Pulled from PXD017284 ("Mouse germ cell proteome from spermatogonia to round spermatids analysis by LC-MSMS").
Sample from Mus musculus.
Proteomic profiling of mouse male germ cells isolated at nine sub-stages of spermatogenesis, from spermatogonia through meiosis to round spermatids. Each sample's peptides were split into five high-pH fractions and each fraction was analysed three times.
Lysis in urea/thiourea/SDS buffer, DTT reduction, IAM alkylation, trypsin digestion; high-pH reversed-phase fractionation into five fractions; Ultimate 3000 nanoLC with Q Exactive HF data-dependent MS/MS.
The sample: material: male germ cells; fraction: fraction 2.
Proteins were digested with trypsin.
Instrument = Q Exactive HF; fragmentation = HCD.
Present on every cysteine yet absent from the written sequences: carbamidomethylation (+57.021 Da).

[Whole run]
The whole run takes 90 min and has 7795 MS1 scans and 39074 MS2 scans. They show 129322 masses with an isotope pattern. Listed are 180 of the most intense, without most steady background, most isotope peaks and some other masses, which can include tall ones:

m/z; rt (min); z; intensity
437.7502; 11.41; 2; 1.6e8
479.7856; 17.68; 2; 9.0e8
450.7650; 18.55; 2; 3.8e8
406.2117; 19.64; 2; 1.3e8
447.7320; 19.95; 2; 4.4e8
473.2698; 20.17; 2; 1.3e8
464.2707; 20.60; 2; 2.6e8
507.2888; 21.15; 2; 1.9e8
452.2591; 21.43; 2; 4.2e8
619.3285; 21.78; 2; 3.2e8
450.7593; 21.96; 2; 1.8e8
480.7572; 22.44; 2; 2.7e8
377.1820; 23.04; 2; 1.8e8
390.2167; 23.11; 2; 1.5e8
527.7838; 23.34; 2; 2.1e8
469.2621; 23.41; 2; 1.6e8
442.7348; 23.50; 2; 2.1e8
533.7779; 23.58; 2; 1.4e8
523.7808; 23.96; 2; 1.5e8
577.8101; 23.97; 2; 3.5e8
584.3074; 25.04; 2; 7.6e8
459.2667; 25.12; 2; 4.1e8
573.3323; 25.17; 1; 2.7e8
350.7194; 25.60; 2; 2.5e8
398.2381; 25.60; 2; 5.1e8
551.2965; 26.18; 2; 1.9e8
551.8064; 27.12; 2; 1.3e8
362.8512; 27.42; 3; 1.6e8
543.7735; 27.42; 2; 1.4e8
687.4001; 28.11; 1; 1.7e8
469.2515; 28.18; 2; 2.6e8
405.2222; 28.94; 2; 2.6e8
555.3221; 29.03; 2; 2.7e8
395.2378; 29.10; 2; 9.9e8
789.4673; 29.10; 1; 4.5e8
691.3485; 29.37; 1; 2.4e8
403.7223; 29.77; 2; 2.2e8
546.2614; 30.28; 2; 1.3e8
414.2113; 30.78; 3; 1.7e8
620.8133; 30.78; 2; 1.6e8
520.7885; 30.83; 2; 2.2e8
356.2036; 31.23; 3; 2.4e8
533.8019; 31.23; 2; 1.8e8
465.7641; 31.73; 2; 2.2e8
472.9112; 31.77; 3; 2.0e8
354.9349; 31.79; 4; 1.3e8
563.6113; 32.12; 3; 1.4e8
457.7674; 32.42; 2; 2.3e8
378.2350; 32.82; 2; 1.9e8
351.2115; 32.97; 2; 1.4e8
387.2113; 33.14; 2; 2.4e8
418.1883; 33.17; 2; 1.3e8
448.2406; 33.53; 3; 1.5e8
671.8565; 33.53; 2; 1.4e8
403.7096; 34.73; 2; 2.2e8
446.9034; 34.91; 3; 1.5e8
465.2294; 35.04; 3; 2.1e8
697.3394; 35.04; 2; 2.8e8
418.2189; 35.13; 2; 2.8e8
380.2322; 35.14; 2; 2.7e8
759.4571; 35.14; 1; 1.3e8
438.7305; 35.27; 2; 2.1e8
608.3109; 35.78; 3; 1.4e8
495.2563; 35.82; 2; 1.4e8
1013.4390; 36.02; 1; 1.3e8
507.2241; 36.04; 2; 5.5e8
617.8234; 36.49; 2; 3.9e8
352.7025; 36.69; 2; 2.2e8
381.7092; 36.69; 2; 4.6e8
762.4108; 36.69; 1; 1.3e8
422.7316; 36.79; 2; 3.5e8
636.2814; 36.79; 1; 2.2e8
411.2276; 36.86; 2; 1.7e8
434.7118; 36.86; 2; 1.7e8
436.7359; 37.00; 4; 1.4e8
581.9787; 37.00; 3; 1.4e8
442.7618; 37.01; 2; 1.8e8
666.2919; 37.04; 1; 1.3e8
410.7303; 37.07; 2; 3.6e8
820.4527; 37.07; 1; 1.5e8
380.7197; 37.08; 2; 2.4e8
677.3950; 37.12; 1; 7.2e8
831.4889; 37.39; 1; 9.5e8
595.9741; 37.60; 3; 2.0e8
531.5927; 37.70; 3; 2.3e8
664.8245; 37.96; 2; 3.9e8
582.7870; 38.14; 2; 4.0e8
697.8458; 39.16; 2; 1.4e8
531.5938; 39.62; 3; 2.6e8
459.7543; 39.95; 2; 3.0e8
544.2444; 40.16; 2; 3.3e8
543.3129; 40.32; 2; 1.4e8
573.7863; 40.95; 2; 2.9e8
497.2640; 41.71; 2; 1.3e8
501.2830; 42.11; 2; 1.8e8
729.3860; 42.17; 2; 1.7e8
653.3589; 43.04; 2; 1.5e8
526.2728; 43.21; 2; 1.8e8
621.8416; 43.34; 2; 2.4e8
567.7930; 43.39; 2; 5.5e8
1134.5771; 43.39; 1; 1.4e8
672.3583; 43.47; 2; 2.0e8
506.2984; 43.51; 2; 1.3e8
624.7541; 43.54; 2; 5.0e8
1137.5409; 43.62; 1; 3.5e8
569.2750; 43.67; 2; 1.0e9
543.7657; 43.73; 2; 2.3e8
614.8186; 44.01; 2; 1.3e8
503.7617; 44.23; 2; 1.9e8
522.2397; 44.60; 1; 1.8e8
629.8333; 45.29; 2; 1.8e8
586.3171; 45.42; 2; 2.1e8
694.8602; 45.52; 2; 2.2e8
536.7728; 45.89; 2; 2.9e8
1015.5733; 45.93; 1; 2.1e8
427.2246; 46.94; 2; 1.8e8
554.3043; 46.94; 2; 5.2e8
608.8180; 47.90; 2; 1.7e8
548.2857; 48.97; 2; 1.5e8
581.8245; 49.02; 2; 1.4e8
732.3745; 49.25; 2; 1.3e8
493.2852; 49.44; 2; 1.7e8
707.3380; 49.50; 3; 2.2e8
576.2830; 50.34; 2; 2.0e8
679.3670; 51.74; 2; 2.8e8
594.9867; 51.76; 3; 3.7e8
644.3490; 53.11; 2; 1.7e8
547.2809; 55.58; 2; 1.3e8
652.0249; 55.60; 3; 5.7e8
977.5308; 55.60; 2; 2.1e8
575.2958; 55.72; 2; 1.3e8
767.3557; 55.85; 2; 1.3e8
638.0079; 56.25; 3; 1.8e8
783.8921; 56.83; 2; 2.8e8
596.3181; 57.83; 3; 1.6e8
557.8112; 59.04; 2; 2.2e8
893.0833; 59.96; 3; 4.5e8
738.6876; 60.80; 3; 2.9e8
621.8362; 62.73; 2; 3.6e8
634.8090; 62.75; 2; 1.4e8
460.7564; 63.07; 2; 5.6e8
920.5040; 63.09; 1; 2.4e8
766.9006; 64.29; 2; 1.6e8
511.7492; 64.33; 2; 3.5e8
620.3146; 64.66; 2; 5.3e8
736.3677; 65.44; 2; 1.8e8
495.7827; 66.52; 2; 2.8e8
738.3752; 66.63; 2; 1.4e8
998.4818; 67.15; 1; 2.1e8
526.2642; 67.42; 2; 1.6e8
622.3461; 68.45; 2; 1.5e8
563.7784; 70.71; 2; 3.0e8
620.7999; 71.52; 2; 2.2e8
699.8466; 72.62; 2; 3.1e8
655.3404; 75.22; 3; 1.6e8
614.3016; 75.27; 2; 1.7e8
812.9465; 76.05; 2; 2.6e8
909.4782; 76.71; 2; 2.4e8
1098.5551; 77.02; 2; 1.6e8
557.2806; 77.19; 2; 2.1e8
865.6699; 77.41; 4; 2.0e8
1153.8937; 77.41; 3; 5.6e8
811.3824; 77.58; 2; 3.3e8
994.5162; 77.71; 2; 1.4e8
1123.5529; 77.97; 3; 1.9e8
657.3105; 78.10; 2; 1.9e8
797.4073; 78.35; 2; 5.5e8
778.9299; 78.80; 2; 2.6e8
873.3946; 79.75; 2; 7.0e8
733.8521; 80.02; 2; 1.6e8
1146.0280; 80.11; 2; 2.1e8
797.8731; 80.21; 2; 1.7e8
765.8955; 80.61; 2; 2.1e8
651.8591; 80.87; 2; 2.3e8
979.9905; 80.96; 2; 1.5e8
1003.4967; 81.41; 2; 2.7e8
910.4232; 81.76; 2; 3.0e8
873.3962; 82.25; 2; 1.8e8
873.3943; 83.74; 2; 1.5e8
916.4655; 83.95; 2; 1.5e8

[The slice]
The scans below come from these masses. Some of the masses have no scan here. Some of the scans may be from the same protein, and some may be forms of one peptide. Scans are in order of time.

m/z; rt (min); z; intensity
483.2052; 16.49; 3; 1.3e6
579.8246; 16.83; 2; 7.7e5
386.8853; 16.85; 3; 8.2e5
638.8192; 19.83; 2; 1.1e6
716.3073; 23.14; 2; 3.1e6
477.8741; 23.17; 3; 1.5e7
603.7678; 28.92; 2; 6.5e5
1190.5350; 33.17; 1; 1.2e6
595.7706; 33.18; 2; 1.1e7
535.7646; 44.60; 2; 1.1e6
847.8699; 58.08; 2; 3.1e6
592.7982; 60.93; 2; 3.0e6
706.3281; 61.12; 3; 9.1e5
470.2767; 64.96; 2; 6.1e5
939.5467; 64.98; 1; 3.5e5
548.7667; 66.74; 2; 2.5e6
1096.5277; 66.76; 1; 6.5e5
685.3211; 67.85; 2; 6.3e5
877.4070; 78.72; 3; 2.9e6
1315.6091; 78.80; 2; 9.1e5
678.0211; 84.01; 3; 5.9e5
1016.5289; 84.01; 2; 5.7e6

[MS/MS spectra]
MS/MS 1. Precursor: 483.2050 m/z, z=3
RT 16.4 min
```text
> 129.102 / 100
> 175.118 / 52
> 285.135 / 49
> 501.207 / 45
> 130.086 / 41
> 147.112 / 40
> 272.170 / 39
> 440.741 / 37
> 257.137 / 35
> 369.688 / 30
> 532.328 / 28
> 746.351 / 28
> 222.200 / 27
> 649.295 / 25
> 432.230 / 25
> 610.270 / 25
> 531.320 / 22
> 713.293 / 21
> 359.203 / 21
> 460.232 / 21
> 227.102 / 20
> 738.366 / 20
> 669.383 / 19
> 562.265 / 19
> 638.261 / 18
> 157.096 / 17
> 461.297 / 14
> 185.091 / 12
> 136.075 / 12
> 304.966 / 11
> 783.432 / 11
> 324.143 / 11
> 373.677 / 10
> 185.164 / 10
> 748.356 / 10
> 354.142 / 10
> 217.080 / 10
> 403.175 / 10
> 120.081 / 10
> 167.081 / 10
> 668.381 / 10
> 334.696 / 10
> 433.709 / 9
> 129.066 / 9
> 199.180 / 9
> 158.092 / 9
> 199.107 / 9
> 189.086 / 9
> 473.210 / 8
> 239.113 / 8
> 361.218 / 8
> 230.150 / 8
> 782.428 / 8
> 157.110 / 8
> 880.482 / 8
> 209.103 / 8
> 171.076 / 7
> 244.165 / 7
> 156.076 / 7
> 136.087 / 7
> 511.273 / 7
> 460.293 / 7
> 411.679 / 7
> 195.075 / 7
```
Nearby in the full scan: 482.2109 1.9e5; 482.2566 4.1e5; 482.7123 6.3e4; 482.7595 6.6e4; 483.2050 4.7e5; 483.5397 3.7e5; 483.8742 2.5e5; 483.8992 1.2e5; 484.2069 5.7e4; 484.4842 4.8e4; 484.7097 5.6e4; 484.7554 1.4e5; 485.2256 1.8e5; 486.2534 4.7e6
Likeliest peptide: HFSEHPSM[Oxidation]SNMK
Confidence: moderate
Close rivals: HFSEHPSMSNM[Oxidation]K [very weak]
The fragments leave the site open.
Source protein: 17S U2 SnRNP complex component HTATSF1 (Htatsf1, Q8BGC0)
Explained peaks (top candidate): F immonium (120.081) | y1-H2O (129.102) | y1-NH3 (130.086) | y1 (147.112) | a2 (257.137) | b2 (285.135) | SEH internal (354.142) | b7²⁺ (411.679) | a4 (473.210) | b4 (501.207) | y5-CH4SO (562.265) | a5 (610.270) | b5 (638.261) | y6-CH4SO (649.295) | y6 (713.293) | y7-CH4SO (746.351)

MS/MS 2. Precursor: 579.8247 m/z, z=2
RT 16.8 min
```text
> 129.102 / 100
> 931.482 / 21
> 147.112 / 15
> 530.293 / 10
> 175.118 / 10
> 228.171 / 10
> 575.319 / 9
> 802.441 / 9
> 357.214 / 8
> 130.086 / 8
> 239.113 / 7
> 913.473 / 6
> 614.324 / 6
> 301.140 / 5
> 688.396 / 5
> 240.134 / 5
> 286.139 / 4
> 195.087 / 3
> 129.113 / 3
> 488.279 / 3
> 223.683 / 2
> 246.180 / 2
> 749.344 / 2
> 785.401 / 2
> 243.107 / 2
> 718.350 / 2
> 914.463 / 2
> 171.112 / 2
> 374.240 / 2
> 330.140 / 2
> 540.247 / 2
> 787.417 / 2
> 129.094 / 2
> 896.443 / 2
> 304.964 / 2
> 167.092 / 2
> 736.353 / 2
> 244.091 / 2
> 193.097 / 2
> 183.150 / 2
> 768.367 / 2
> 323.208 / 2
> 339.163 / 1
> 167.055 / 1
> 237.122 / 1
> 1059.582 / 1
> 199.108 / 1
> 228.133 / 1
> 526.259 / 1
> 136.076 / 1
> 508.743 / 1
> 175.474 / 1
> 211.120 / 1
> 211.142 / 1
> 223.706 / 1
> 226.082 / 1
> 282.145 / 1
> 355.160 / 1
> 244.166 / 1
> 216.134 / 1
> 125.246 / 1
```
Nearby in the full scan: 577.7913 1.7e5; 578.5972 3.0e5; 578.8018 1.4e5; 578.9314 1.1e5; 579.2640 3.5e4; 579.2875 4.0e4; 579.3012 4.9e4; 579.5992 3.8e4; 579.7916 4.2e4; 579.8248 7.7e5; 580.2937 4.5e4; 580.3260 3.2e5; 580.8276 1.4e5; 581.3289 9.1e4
Likeliest peptide: VKENLSNQVK
Confidence: very strong
Source protein: Nuclear protein MDM1 (Mdm1, Q9D067)
Explained peaks: y1-H2O (129.102) | y1-NH3 (130.086) | y1 (147.112) | b2-NH3 (211.142) | b2 (228.171) | y2 (246.180) | SNQ internal (330.140) | b3 (357.214) | y3 (374.240) | y4 (488.279) | y9²⁺ (530.293) | y5 (575.319) | y6 (688.396) | b7 (785.401) | y7 (802.441) | b8-NH3 (896.443) | b8 (913.473) | y8-NH3 (914.463) | y8 (931.482) | y9 (1059.582)

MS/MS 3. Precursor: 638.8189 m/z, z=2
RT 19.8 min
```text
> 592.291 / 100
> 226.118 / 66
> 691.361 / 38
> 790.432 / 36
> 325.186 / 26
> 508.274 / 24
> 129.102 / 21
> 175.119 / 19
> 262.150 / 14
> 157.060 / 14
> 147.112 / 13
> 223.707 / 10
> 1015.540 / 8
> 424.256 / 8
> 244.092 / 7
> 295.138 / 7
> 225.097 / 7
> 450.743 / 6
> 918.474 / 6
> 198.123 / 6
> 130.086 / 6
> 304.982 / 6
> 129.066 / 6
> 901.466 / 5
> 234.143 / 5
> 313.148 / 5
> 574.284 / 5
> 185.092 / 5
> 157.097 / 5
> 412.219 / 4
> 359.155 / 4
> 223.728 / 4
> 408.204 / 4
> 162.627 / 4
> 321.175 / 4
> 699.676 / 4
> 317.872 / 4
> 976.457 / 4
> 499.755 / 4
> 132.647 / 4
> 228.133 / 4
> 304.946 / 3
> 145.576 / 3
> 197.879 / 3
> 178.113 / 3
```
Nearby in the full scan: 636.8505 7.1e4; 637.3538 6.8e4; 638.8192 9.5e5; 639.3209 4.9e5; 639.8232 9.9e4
Likeliest peptide: SSSPQVVPSSSSK
Confidence: very strong
Source protein: Zinc finger protein 280B (Zfp280b, Q505F4)
Explained peaks: y1-H2O (129.102) | y1-NH3 (130.086) | y1 (147.112) | b2-H2O (157.060) | SP-CO internal (157.097) | SP internal (185.092) | PQ-CO internal (198.123) | PQ internal (226.118) | QV internal (228.133) | y2 (234.143) | b3-H2O (244.092) | SPQ-H2O internal (295.138) | SPQ internal (313.148) | y3 (321.175) | PQV internal (325.186) | b4 (359.155) | y4 (408.204) | SPQV internal (412.219) | PQVV internal (424.256) | y9-H2O²⁺ (450.743) | y10-NH3²⁺ (499.755) | y10²⁺ (508.274) | y6-H2O (574.284) | y6 (592.291) | y7 (691.361) | y8 (790.432) | y9-NH3 (901.466) | y9 (918.474) | y10 (1015.540)

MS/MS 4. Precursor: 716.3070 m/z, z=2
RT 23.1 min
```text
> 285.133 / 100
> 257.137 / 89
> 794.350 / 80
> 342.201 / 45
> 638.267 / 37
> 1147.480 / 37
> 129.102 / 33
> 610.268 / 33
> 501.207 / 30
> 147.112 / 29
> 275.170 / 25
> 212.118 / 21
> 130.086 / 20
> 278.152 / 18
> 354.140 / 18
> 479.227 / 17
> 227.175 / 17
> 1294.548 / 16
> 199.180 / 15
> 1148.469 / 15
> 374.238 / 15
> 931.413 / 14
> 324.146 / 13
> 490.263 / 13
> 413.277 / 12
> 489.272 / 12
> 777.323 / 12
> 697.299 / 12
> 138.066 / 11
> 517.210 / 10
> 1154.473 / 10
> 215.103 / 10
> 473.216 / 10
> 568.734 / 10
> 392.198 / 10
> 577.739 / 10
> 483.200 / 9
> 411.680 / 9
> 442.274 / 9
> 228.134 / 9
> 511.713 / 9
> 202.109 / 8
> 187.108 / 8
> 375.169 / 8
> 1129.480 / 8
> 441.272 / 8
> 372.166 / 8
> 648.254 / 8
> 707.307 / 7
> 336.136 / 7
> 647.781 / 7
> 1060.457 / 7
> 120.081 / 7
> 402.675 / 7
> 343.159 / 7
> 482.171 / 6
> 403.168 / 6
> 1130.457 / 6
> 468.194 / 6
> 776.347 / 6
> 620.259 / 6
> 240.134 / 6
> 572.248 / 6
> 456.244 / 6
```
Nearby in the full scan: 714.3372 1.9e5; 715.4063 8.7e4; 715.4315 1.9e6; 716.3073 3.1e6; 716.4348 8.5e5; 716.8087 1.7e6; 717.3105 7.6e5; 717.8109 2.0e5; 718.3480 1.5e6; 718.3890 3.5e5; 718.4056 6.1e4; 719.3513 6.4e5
Likeliest peptide: HFSEHPSMSNMK
Confidence: very strong
Source protein: 17S U2 SnRNP complex component HTATSF1 (Htatsf1, Q8BGC0)
Explained peaks: F immonium (120.081) | y1-H2O (129.102) | y1-NH3 (130.086) | y1 (147.112) | a2 (257.137) | y2 (278.152) | b2 (285.133) | SEH internal (354.140) | b3 (372.166) | y3-NH3 (375.169) | y3 (392.198) | b7-H2O²⁺ (402.675) | b7²⁺ (411.680) | b8-H2O²⁺ (468.194) | a4 (473.216) | y4 (479.227) | b4-H2O (483.200) | b4 (501.207) | b9-H2O²⁺ (511.713) | PSMSN internal (517.210) | b10-H2O²⁺ (568.734) | b10²⁺ (577.739) | y5 (610.268) | b5-H2O (620.259) | b5 (638.267) | y11²⁺ (647.781) | y6 (697.299) | prec-H2O²⁺ (707.307) | y7-H2O (776.347) | y7-NH3 (777.323) | y7 (794.350) | y8 (931.413) | y9 (1060.457) | y10-H2O (1129.480) | y10-NH3 (1130.457) | y10 (1147.480) | b10 (1154.473) | y11 (1294.548)

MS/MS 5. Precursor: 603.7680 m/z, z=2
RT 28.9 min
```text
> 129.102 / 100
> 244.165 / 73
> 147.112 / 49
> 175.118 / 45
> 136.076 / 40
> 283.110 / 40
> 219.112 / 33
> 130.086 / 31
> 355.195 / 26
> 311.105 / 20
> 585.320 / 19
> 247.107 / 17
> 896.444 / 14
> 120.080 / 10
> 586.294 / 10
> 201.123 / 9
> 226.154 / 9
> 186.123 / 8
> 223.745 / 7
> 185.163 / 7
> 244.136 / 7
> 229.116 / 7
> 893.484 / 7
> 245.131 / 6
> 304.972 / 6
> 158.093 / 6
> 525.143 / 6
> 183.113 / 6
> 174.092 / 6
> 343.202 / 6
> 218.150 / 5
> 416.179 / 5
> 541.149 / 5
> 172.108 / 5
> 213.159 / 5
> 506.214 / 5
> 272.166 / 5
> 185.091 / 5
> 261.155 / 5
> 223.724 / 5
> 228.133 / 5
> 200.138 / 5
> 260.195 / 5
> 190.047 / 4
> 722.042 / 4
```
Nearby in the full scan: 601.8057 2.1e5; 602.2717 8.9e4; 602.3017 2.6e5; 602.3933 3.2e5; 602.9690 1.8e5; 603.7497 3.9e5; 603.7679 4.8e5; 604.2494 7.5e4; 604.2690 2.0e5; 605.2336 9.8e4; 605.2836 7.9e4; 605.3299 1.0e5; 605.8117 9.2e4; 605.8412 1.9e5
Likeliest peptide: M[Oxidation]YSSYSVEPK
Confidence: strong
Source protein: Nucleoporin NDC1 (Ndc1, Q8VCB1)
Explained peaks: y1-H2O (129.102) | y1-NH3 (130.086) | Y immonium (136.076) | y1 (147.112) | VE-CO internal (201.123) | y2-H2O (226.154) | VE internal (229.116) | y2 (244.165) | b2-CH4SO (247.107) | a2 (283.110) | b2 (311.105) | y3-H2O (355.195) | y8 (896.444)

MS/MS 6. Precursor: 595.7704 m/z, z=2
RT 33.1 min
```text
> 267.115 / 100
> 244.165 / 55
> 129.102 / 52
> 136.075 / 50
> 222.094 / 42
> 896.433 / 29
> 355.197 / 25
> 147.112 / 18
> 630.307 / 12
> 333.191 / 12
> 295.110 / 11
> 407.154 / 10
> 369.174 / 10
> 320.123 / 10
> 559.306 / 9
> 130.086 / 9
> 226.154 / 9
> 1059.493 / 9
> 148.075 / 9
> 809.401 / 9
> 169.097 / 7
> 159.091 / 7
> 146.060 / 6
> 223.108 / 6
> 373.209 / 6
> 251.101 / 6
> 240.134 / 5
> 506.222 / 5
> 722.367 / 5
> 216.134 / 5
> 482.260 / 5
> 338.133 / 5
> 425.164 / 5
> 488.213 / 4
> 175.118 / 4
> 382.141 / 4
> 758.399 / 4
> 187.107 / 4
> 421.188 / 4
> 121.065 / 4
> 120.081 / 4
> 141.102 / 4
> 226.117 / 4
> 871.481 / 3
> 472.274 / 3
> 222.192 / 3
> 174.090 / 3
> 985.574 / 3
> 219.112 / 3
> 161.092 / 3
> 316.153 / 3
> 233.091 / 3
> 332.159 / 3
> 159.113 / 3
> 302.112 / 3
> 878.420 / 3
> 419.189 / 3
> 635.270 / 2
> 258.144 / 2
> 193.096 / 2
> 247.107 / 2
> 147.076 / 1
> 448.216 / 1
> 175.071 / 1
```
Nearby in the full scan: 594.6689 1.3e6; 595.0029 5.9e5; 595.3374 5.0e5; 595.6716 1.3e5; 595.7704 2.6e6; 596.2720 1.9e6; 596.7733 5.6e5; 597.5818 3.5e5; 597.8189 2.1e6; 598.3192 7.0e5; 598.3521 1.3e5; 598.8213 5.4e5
Relative to scan 5, this peptide measures about 16.00 Da lighter. Shared peaks include scan 5's y1, y2 and y8. Moved by the same mass: scan 5's b2 to 295.110.
Likeliest peptide: MYSSYSVEPK
Confidence: very strong
Source protein: Nucleoporin NDC1 (Ndc1, Q8VCB1)
Explained peaks: y1-H2O (129.102) | y1-NH3 (130.086) | Y immonium (136.075) | SS-CO internal (147.076) | y1 (147.112) | SV-CO internal (159.113) | SV-H2O internal (169.097) | SS internal (175.071) | SV internal (187.107) | YS-CO internal (223.108) | y2-H2O (226.154) | YS-H2O internal (233.091) | y2 (244.165) | YS internal (251.101) | a2 (267.115) | b2 (295.110) | YSS-H2O internal (320.123) | YSS internal (338.133) | y3-H2O (355.197) | y3 (373.209) | b3 (382.141) | SSYS internal (425.164) | y4 (472.274) | y5 (559.306) | y6 (722.367) | y7 (809.401) | y8-H2O (878.420) | y8 (896.433) | y9 (1059.493)

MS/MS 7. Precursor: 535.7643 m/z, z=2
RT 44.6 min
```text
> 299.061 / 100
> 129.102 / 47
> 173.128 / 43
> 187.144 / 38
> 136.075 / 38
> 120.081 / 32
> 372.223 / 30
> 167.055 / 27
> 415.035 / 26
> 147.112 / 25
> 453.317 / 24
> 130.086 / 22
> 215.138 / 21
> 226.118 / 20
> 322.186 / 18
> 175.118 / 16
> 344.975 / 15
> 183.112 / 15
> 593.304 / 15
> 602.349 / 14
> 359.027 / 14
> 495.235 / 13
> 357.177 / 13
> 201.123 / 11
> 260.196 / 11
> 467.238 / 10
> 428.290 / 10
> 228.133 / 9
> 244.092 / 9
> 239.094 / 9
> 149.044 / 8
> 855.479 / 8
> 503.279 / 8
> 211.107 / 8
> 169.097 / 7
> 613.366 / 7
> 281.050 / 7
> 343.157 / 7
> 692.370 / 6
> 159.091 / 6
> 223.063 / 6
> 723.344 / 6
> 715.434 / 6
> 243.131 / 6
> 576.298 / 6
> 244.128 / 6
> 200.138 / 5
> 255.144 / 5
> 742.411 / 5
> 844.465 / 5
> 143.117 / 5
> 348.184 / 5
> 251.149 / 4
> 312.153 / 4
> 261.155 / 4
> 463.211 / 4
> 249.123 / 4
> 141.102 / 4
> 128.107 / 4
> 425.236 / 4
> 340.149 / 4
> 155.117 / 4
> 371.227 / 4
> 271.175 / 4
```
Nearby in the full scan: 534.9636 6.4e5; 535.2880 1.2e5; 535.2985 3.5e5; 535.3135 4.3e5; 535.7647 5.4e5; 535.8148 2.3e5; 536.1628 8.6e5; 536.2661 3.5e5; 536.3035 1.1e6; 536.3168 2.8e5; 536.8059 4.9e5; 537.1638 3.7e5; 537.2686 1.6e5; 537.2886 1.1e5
Likeliest peptide: [Gln->pyro-Glu]-QVFHIDSNK
Confidence: very strong
Source protein: Centromere protein Q (Cenpq, Q9CPQ5)
Explained peaks: F immonium (120.081) | y1-H2O (129.102) | y1-NH3 (130.086) | y1 (147.112) | a2 (183.112) | b2 (211.107) | y2-NH3 (244.128) | y2 (261.155) | y3 (348.184) | y6²⁺ (357.177) | y4 (463.211) | a4 (467.238) | b4 (495.235) | y5 (576.298) | b6 (723.344)

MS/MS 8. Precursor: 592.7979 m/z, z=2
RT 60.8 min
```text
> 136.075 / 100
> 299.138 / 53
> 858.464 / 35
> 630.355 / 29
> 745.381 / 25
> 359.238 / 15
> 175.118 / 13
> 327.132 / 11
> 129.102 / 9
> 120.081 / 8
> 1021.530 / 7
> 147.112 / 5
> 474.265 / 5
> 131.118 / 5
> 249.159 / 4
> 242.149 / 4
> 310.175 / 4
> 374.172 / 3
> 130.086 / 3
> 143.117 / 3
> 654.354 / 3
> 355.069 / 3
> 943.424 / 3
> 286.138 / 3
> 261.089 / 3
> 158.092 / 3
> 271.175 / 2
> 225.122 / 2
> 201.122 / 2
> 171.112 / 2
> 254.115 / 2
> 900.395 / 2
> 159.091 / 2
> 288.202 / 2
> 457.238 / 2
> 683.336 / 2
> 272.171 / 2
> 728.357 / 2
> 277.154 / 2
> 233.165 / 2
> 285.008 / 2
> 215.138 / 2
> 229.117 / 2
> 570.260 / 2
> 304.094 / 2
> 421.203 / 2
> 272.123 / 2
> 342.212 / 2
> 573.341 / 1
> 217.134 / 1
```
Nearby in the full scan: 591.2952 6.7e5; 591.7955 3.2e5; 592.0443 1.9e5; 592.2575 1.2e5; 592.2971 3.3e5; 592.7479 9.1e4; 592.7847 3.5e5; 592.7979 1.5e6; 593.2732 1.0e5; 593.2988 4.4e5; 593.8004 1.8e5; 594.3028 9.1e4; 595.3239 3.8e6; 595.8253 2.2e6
Likeliest peptide: YYLN[Deamidated]GVDALR
Confidence: very strong
Source protein: N-alpha-acetyltransferase 30 (Naa30, Q8CES0)
Explained peaks: Y immonium (136.075) | y1-NH3 (158.092) | y1 (175.118) | LN[Deamidated]-CO internal (201.122) | LN[Deamidated] internal (229.117) | YL-CO internal (249.159) | y2-NH3 (271.175) | N[Deamidated]GV internal (272.123) | YL internal (277.154) | LN[Deamidated]G internal (286.138) | y2 (288.202) | a2 (299.138) | b2 (327.132) | y3-NH3 (342.212) | y3 (359.238) | y4-NH3 (457.238) | y4 (474.265) | y6 (630.355) | y7-NH3 (728.357) | y7 (745.381) | y8 (858.464) | y9 (1021.530)

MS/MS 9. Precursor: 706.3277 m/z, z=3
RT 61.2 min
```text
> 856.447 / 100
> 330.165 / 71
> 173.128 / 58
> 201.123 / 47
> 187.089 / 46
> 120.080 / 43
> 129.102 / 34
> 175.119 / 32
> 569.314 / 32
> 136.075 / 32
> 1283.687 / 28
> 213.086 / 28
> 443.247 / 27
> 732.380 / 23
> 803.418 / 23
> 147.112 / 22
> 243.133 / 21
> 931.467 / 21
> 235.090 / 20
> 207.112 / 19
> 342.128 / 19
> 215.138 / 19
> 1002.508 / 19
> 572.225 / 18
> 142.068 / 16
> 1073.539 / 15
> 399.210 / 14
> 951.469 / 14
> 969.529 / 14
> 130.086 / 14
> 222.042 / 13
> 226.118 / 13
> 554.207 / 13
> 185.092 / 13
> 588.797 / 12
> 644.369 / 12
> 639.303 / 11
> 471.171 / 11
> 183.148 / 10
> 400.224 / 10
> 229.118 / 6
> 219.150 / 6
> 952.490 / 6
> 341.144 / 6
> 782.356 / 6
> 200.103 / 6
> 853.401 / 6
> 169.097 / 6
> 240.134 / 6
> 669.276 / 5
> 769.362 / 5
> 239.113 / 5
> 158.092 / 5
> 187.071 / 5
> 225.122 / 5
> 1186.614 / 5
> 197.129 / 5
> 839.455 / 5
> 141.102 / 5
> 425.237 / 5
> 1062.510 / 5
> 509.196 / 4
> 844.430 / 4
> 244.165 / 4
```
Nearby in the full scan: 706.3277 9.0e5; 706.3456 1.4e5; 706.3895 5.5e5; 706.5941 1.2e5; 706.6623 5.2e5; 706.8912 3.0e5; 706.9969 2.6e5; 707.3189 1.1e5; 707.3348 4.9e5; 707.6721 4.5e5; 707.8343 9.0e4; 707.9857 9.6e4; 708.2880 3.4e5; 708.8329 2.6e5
Likeliest peptide: MMPDEETPLAAQAYGLSHR
Confidence: very strong
Source protein: Peroxisomal biogenesis factor 3 (Pex3, Q9QXY9)
Explained peaks: Y immonium (136.075) | y1-NH3 (158.092) | y1 (175.119) | a2 (235.090) | b3-H2O (342.128) | y3 (399.210) | PDEE internal (471.171) | y5 (569.314) | PDEETP internal (669.276) | y6 (732.380) | y7 (803.418) | y8 (931.467) | y9 (1002.508) | y10 (1073.539) | y11 (1186.614) | y12 (1283.687)

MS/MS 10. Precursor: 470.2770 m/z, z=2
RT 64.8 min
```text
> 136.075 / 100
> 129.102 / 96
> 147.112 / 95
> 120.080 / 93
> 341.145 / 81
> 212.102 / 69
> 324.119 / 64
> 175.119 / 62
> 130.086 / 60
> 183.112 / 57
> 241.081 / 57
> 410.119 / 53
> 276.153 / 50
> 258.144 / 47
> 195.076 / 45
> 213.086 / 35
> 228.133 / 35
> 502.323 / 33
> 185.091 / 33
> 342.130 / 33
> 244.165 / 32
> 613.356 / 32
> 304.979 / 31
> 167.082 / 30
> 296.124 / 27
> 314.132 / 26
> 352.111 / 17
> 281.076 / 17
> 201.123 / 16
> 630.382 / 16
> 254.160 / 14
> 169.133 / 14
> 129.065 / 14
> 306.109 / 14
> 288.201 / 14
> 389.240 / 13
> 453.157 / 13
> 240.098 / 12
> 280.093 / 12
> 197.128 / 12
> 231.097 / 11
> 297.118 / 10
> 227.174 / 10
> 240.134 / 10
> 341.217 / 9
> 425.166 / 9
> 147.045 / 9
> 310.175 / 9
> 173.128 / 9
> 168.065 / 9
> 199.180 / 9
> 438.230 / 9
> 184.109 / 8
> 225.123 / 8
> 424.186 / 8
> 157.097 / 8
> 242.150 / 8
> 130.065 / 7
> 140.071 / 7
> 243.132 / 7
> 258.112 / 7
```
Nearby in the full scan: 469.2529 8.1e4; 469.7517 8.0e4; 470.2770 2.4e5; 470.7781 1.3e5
Likeliest peptide: [Gln->pyro-Glu]-QVVQLIEK
Confidence: very strong
Source protein: Mast/stem cell growth factor receptor Kit (Kit, P05532)
Explained peaks: y1-H2O (129.102) | y1-NH3 (130.086) | y1 (147.112) | a2 (183.112) | y2-H2O (258.144) | y2 (276.153) | b3 (310.175) | VQL internal (341.217) | y3 (389.240) | b4 (438.230) | y4 (502.323) | y5-NH3 (613.356) | y5 (630.382)

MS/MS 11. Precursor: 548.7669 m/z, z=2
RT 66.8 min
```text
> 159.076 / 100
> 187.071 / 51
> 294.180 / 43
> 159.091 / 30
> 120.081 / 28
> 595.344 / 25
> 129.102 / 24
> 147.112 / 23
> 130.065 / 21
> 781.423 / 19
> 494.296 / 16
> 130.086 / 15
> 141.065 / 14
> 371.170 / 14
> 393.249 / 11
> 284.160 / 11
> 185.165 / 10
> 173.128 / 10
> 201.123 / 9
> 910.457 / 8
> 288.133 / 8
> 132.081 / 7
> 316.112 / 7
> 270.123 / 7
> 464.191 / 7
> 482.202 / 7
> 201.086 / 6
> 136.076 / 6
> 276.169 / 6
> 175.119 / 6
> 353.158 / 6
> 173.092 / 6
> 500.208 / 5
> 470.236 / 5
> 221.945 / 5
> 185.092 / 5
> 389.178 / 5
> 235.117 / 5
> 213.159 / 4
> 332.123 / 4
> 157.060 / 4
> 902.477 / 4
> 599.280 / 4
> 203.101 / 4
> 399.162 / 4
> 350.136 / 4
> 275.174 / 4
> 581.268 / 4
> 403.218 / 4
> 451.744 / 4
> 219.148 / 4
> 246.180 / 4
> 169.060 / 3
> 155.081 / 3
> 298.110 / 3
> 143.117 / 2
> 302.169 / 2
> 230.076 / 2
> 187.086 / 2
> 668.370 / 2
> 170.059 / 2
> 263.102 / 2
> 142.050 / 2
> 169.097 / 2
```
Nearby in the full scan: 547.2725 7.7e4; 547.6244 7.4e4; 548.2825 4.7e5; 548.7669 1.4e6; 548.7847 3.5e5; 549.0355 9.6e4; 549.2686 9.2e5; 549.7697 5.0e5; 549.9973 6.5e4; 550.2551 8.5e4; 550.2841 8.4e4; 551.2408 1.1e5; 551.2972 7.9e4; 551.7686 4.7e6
Likeliest peptide: DAEWTTVFK
Confidence: very strong
Source protein: Splicing regulator ARVCF (Arvcf, P98203)
Explained peaks: F immonium (120.081) | y1-H2O (129.102) | y1-NH3 (130.086) | y1 (147.112) | a2 (159.076) | W immonium (159.091) | b2-H2O (169.060) | AE-CO internal (173.092) | TV-CO internal (173.128) | TT-H2O internal (185.092) | b2 (187.071) | AE internal (201.086) | TV internal (201.123) | TT internal (203.101) | WT-H2O internal (270.123) | y2-H2O (276.169) | TTV-H2O internal (284.160) | WT internal (288.133) | y2 (294.180) | TTV internal (302.169) | b3 (316.112) | WTT-H2O internal (371.170) | WTT internal (389.178) | y3 (393.249) | y4 (494.296) | y5 (595.344) | y6 (781.423) | y7 (910.457)

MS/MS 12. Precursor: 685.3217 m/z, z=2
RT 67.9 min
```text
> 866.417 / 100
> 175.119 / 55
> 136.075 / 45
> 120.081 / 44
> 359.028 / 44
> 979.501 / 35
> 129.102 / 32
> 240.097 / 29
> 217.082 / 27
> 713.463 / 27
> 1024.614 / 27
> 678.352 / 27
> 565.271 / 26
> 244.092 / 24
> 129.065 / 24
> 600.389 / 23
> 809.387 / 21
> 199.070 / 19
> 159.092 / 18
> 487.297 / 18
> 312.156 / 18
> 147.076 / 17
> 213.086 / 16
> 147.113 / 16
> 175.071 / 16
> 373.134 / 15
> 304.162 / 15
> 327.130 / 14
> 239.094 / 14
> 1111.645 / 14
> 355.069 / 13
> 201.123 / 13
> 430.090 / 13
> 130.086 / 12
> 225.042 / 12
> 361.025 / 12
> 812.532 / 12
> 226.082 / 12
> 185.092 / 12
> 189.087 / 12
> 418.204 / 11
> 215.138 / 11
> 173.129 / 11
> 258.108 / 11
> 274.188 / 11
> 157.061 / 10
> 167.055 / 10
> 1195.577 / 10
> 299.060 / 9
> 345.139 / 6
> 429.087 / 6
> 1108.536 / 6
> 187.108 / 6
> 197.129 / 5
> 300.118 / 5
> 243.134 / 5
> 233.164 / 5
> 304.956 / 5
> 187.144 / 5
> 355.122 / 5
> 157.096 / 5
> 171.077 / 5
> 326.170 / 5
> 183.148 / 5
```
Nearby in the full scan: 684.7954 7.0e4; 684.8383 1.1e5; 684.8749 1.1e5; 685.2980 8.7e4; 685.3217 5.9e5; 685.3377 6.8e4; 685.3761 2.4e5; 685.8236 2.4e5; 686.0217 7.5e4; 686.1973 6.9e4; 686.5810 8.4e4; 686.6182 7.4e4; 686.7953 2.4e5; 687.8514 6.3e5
Likeliest peptide: SSSELGMIFNER
Confidence: very strong
Source protein: Polypeptide N-acetylgalactosaminyltransferase 11 (Galnt11, Q921L8)
Explained peaks: F immonium (120.081) | a2 (147.076) | b2-H2O (157.061) | b2 (175.071) | y1 (175.119) | b3-H2O (244.092) | y2 (304.162) | b4-H2O (373.134) | y3 (418.204) | y4 (565.271) | y5 (678.352) | y7 (866.417) | y8 (979.501) | y9 (1108.536) | y10 (1195.577)

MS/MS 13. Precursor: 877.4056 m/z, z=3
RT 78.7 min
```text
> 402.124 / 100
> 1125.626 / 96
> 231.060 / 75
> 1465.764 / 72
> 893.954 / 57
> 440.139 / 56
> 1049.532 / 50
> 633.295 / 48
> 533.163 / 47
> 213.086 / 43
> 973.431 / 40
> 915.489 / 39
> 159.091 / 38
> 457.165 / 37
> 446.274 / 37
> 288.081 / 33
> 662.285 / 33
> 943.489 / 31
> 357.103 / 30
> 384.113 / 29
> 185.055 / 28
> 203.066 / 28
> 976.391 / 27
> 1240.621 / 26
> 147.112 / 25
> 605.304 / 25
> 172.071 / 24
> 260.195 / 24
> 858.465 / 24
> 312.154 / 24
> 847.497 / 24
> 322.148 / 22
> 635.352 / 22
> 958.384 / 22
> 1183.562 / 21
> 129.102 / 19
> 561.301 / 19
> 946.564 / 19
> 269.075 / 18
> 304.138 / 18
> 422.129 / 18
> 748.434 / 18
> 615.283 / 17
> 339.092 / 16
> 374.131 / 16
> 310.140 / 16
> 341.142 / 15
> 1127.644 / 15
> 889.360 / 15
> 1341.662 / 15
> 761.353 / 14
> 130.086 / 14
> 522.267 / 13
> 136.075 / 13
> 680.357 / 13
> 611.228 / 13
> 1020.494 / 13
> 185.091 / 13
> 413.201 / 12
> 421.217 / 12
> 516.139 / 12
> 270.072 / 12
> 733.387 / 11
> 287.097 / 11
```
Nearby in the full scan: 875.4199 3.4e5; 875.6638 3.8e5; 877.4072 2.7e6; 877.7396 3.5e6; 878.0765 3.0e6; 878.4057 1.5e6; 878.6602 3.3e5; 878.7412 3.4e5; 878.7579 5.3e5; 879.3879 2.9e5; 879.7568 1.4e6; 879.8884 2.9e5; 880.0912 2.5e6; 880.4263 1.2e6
Likeliest peptide: DDGNMPDVPSHPQDPLGPSLDWLK
Confidence: very strong
Source protein: NADH dehydrogenase [ubiquinone] 1 alpha subcomplex subunit 3 (Ndufa3, Q9CQ91)
Explained peaks: y1-H2O (129.102) | y1-NH3 (130.086) | y1 (147.112) | W immonium (159.091) | GN internal (172.071) | PS internal (185.091) | a2 (203.066) | PD internal (213.086) | b2 (231.060) | y2 (260.195) | b3-H2O (270.072) | DGN internal (287.097) | b3 (288.081) | PSH-H2O internal (304.138) | PDV internal (312.154) | PSH internal (322.148) | PQD internal (341.142) | a4 (374.131) | b4-H2O (384.113) | b4 (402.124) | PSLD internal (413.201) | VPSH internal (421.217) | y3 (446.274) | b5-NH3 (516.139) | b5 (533.163) | y4 (561.301) | PDVPSH internal (633.295) | PSHPQD internal (662.285) | y13²⁺ (733.387) | y7 (858.465) | y16²⁺ (893.954) | y8 (915.489) | y17²⁺ (943.489) | y19²⁺ (1049.532) | y10 (1125.626) | y13 (1465.764)

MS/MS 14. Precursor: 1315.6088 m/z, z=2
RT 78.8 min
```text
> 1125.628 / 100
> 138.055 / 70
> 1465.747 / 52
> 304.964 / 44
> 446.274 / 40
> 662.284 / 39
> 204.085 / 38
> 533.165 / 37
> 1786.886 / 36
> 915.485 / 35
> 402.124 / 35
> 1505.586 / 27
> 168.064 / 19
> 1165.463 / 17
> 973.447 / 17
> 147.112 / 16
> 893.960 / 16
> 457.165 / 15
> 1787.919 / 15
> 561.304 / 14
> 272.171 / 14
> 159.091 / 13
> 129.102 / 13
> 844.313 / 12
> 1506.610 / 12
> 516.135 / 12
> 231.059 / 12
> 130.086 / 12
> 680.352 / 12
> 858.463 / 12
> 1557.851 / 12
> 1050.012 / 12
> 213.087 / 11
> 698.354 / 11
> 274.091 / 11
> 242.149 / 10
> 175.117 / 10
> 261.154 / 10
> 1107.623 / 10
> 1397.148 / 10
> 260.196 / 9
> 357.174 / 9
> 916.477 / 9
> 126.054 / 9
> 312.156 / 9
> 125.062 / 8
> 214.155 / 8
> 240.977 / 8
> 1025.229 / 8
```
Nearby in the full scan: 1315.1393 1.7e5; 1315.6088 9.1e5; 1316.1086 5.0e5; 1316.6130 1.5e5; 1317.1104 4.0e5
Same neutral mass as scan 13, at another charge and at about the same time. Shared peaks include that scan's y2, y3, y4, y7, y8, y10, y13 and y16²⁺.
Likeliest peptide: DDGNMPDVPSHPQDPLGPSLDWLK
Confidence: very strong
Source protein: NADH dehydrogenase [ubiquinone] 1 alpha subcomplex subunit 3 (Ndufa3, Q9CQ91)
Explained peaks: y1-H2O (129.102) | y1-NH3 (130.086) | y1 (147.112) | W immonium (159.091) | PD internal (213.087) | b2 (231.059) | y2 (260.196) | PDV internal (312.156) | b4 (402.124) | y3 (446.274) | b5-NH3 (516.135) | b5 (533.165) | y4 (561.304) | PSHPQD internal (662.284) | b8 (844.313) | y7 (858.463) | y16²⁺ (893.960) | y8 (915.485) | y10-H2O (1107.623) | y10 (1125.628) | b11 (1165.463) | y13 (1465.747) | b14 (1505.586) | y16 (1786.886)

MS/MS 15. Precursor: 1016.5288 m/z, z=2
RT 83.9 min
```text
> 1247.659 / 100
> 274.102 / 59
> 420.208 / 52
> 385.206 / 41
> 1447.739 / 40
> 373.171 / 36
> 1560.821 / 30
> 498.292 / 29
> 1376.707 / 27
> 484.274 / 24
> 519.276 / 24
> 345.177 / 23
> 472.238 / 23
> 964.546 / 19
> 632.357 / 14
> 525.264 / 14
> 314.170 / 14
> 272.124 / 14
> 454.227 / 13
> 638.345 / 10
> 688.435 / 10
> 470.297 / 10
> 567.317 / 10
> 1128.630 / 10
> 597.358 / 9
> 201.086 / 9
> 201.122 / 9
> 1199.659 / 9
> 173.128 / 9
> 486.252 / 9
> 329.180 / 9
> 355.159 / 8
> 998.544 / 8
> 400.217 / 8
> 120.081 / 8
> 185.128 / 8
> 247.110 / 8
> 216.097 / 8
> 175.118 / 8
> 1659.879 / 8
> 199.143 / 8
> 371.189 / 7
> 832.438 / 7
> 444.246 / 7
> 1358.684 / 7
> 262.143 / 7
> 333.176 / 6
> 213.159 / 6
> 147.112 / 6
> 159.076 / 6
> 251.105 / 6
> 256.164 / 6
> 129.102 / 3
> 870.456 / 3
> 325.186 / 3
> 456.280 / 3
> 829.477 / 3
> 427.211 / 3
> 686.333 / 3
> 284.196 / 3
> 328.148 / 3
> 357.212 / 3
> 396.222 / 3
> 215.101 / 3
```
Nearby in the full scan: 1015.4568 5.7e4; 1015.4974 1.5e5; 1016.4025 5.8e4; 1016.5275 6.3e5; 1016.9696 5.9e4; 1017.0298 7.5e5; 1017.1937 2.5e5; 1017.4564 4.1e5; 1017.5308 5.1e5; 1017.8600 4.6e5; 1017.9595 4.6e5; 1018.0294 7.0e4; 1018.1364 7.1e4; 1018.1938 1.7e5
Likeliest peptide: TGDVVLAEPADFESLLLSR
Confidence: very strong
Source protein: Probable ATP-dependent RNA helicase DDX20 (Ddx20, Q9JJY4)
Explained peaks: F immonium (120.081) | b2 (159.076) | SL-CO internal (173.128) | y1 (175.118) | LA internal (185.128) | VV internal (199.143) | AE internal (201.086) | SL internal (201.122) | VL internal (213.159) | DV internal (215.101) | GDV internal (272.124) | b3 (274.102) | VLA internal (284.196) | DVV internal (314.170) | a4 (345.177) | b4-H2O (355.159) | GDVV internal (371.189) | b4 (373.171) | a5 (444.246) | b5-H2O (454.227) | b5 (472.238) | b6-H2O (567.317) | b7-H2O (638.345) | y6 (688.435) | y8 (964.546) | y11 (1247.659) | y12-H2O (1358.684) | y12 (1376.707) | y13 (1447.739) | y14 (1560.821) | y15 (1659.879)

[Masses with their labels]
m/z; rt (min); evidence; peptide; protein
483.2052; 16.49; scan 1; HFSEHPSM[Oxidation]SNMK (site uncertain); Htatsf1
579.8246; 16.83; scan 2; VKENLSNQVK; Mdm1
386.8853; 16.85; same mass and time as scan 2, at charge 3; VKENLSNQVK; Mdm1
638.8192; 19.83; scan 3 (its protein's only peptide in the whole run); SSSPQVVPSSSSK; Zfp280b (rests on one peptide)
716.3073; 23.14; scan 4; HFSEHPSMSNMK; Htatsf1
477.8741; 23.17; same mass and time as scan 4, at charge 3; HFSEHPSMSNMK; Htatsf1
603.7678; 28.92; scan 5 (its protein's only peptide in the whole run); M[Oxidation]YSSYSVEPK; Ndc1 (rests on one peptide)
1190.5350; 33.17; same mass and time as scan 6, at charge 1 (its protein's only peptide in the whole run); MYSSYSVEPK; Ndc1 (rests on one peptide)
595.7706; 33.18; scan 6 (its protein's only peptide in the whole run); MYSSYSVEPK; Ndc1 (rests on one peptide)
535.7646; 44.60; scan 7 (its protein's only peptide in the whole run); [Gln->pyro-Glu]-QVFHIDSNK; Cenpq (rests on one peptide)
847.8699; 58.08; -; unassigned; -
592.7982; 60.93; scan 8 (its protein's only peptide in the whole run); YYLN[Deamidated]GVDALR; Naa30 (rests on one peptide)
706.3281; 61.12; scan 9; MMPDEETPLAAQAYGLSHR; Pex3
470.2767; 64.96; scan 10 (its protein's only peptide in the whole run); [Gln->pyro-Glu]-QVVQLIEK; Kit (rests on one peptide)
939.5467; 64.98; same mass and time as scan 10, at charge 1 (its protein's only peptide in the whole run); [Gln->pyro-Glu]-QVVQLIEK; Kit (rests on one peptide)
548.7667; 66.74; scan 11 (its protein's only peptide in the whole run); DAEWTTVFK; Arvcf (rests on one peptide)
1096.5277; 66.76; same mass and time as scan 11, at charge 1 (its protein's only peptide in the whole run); DAEWTTVFK; Arvcf (rests on one peptide)
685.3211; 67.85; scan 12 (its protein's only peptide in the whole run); SSSELGMIFNER; Galnt11 (rests on one peptide)
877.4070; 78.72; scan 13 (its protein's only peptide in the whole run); DDGNMPDVPSHPQDPLGPSLDWLK; Ndufa3 (rests on one peptide)
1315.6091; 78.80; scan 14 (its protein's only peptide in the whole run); DDGNMPDVPSHPQDPLGPSLDWLK; Ndufa3 (rests on one peptide)
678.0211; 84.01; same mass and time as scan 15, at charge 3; TGDVVLAEPADFESLLLSR; Ddx20
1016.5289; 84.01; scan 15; TGDVVLAEPADFESLLLSR; Ddx20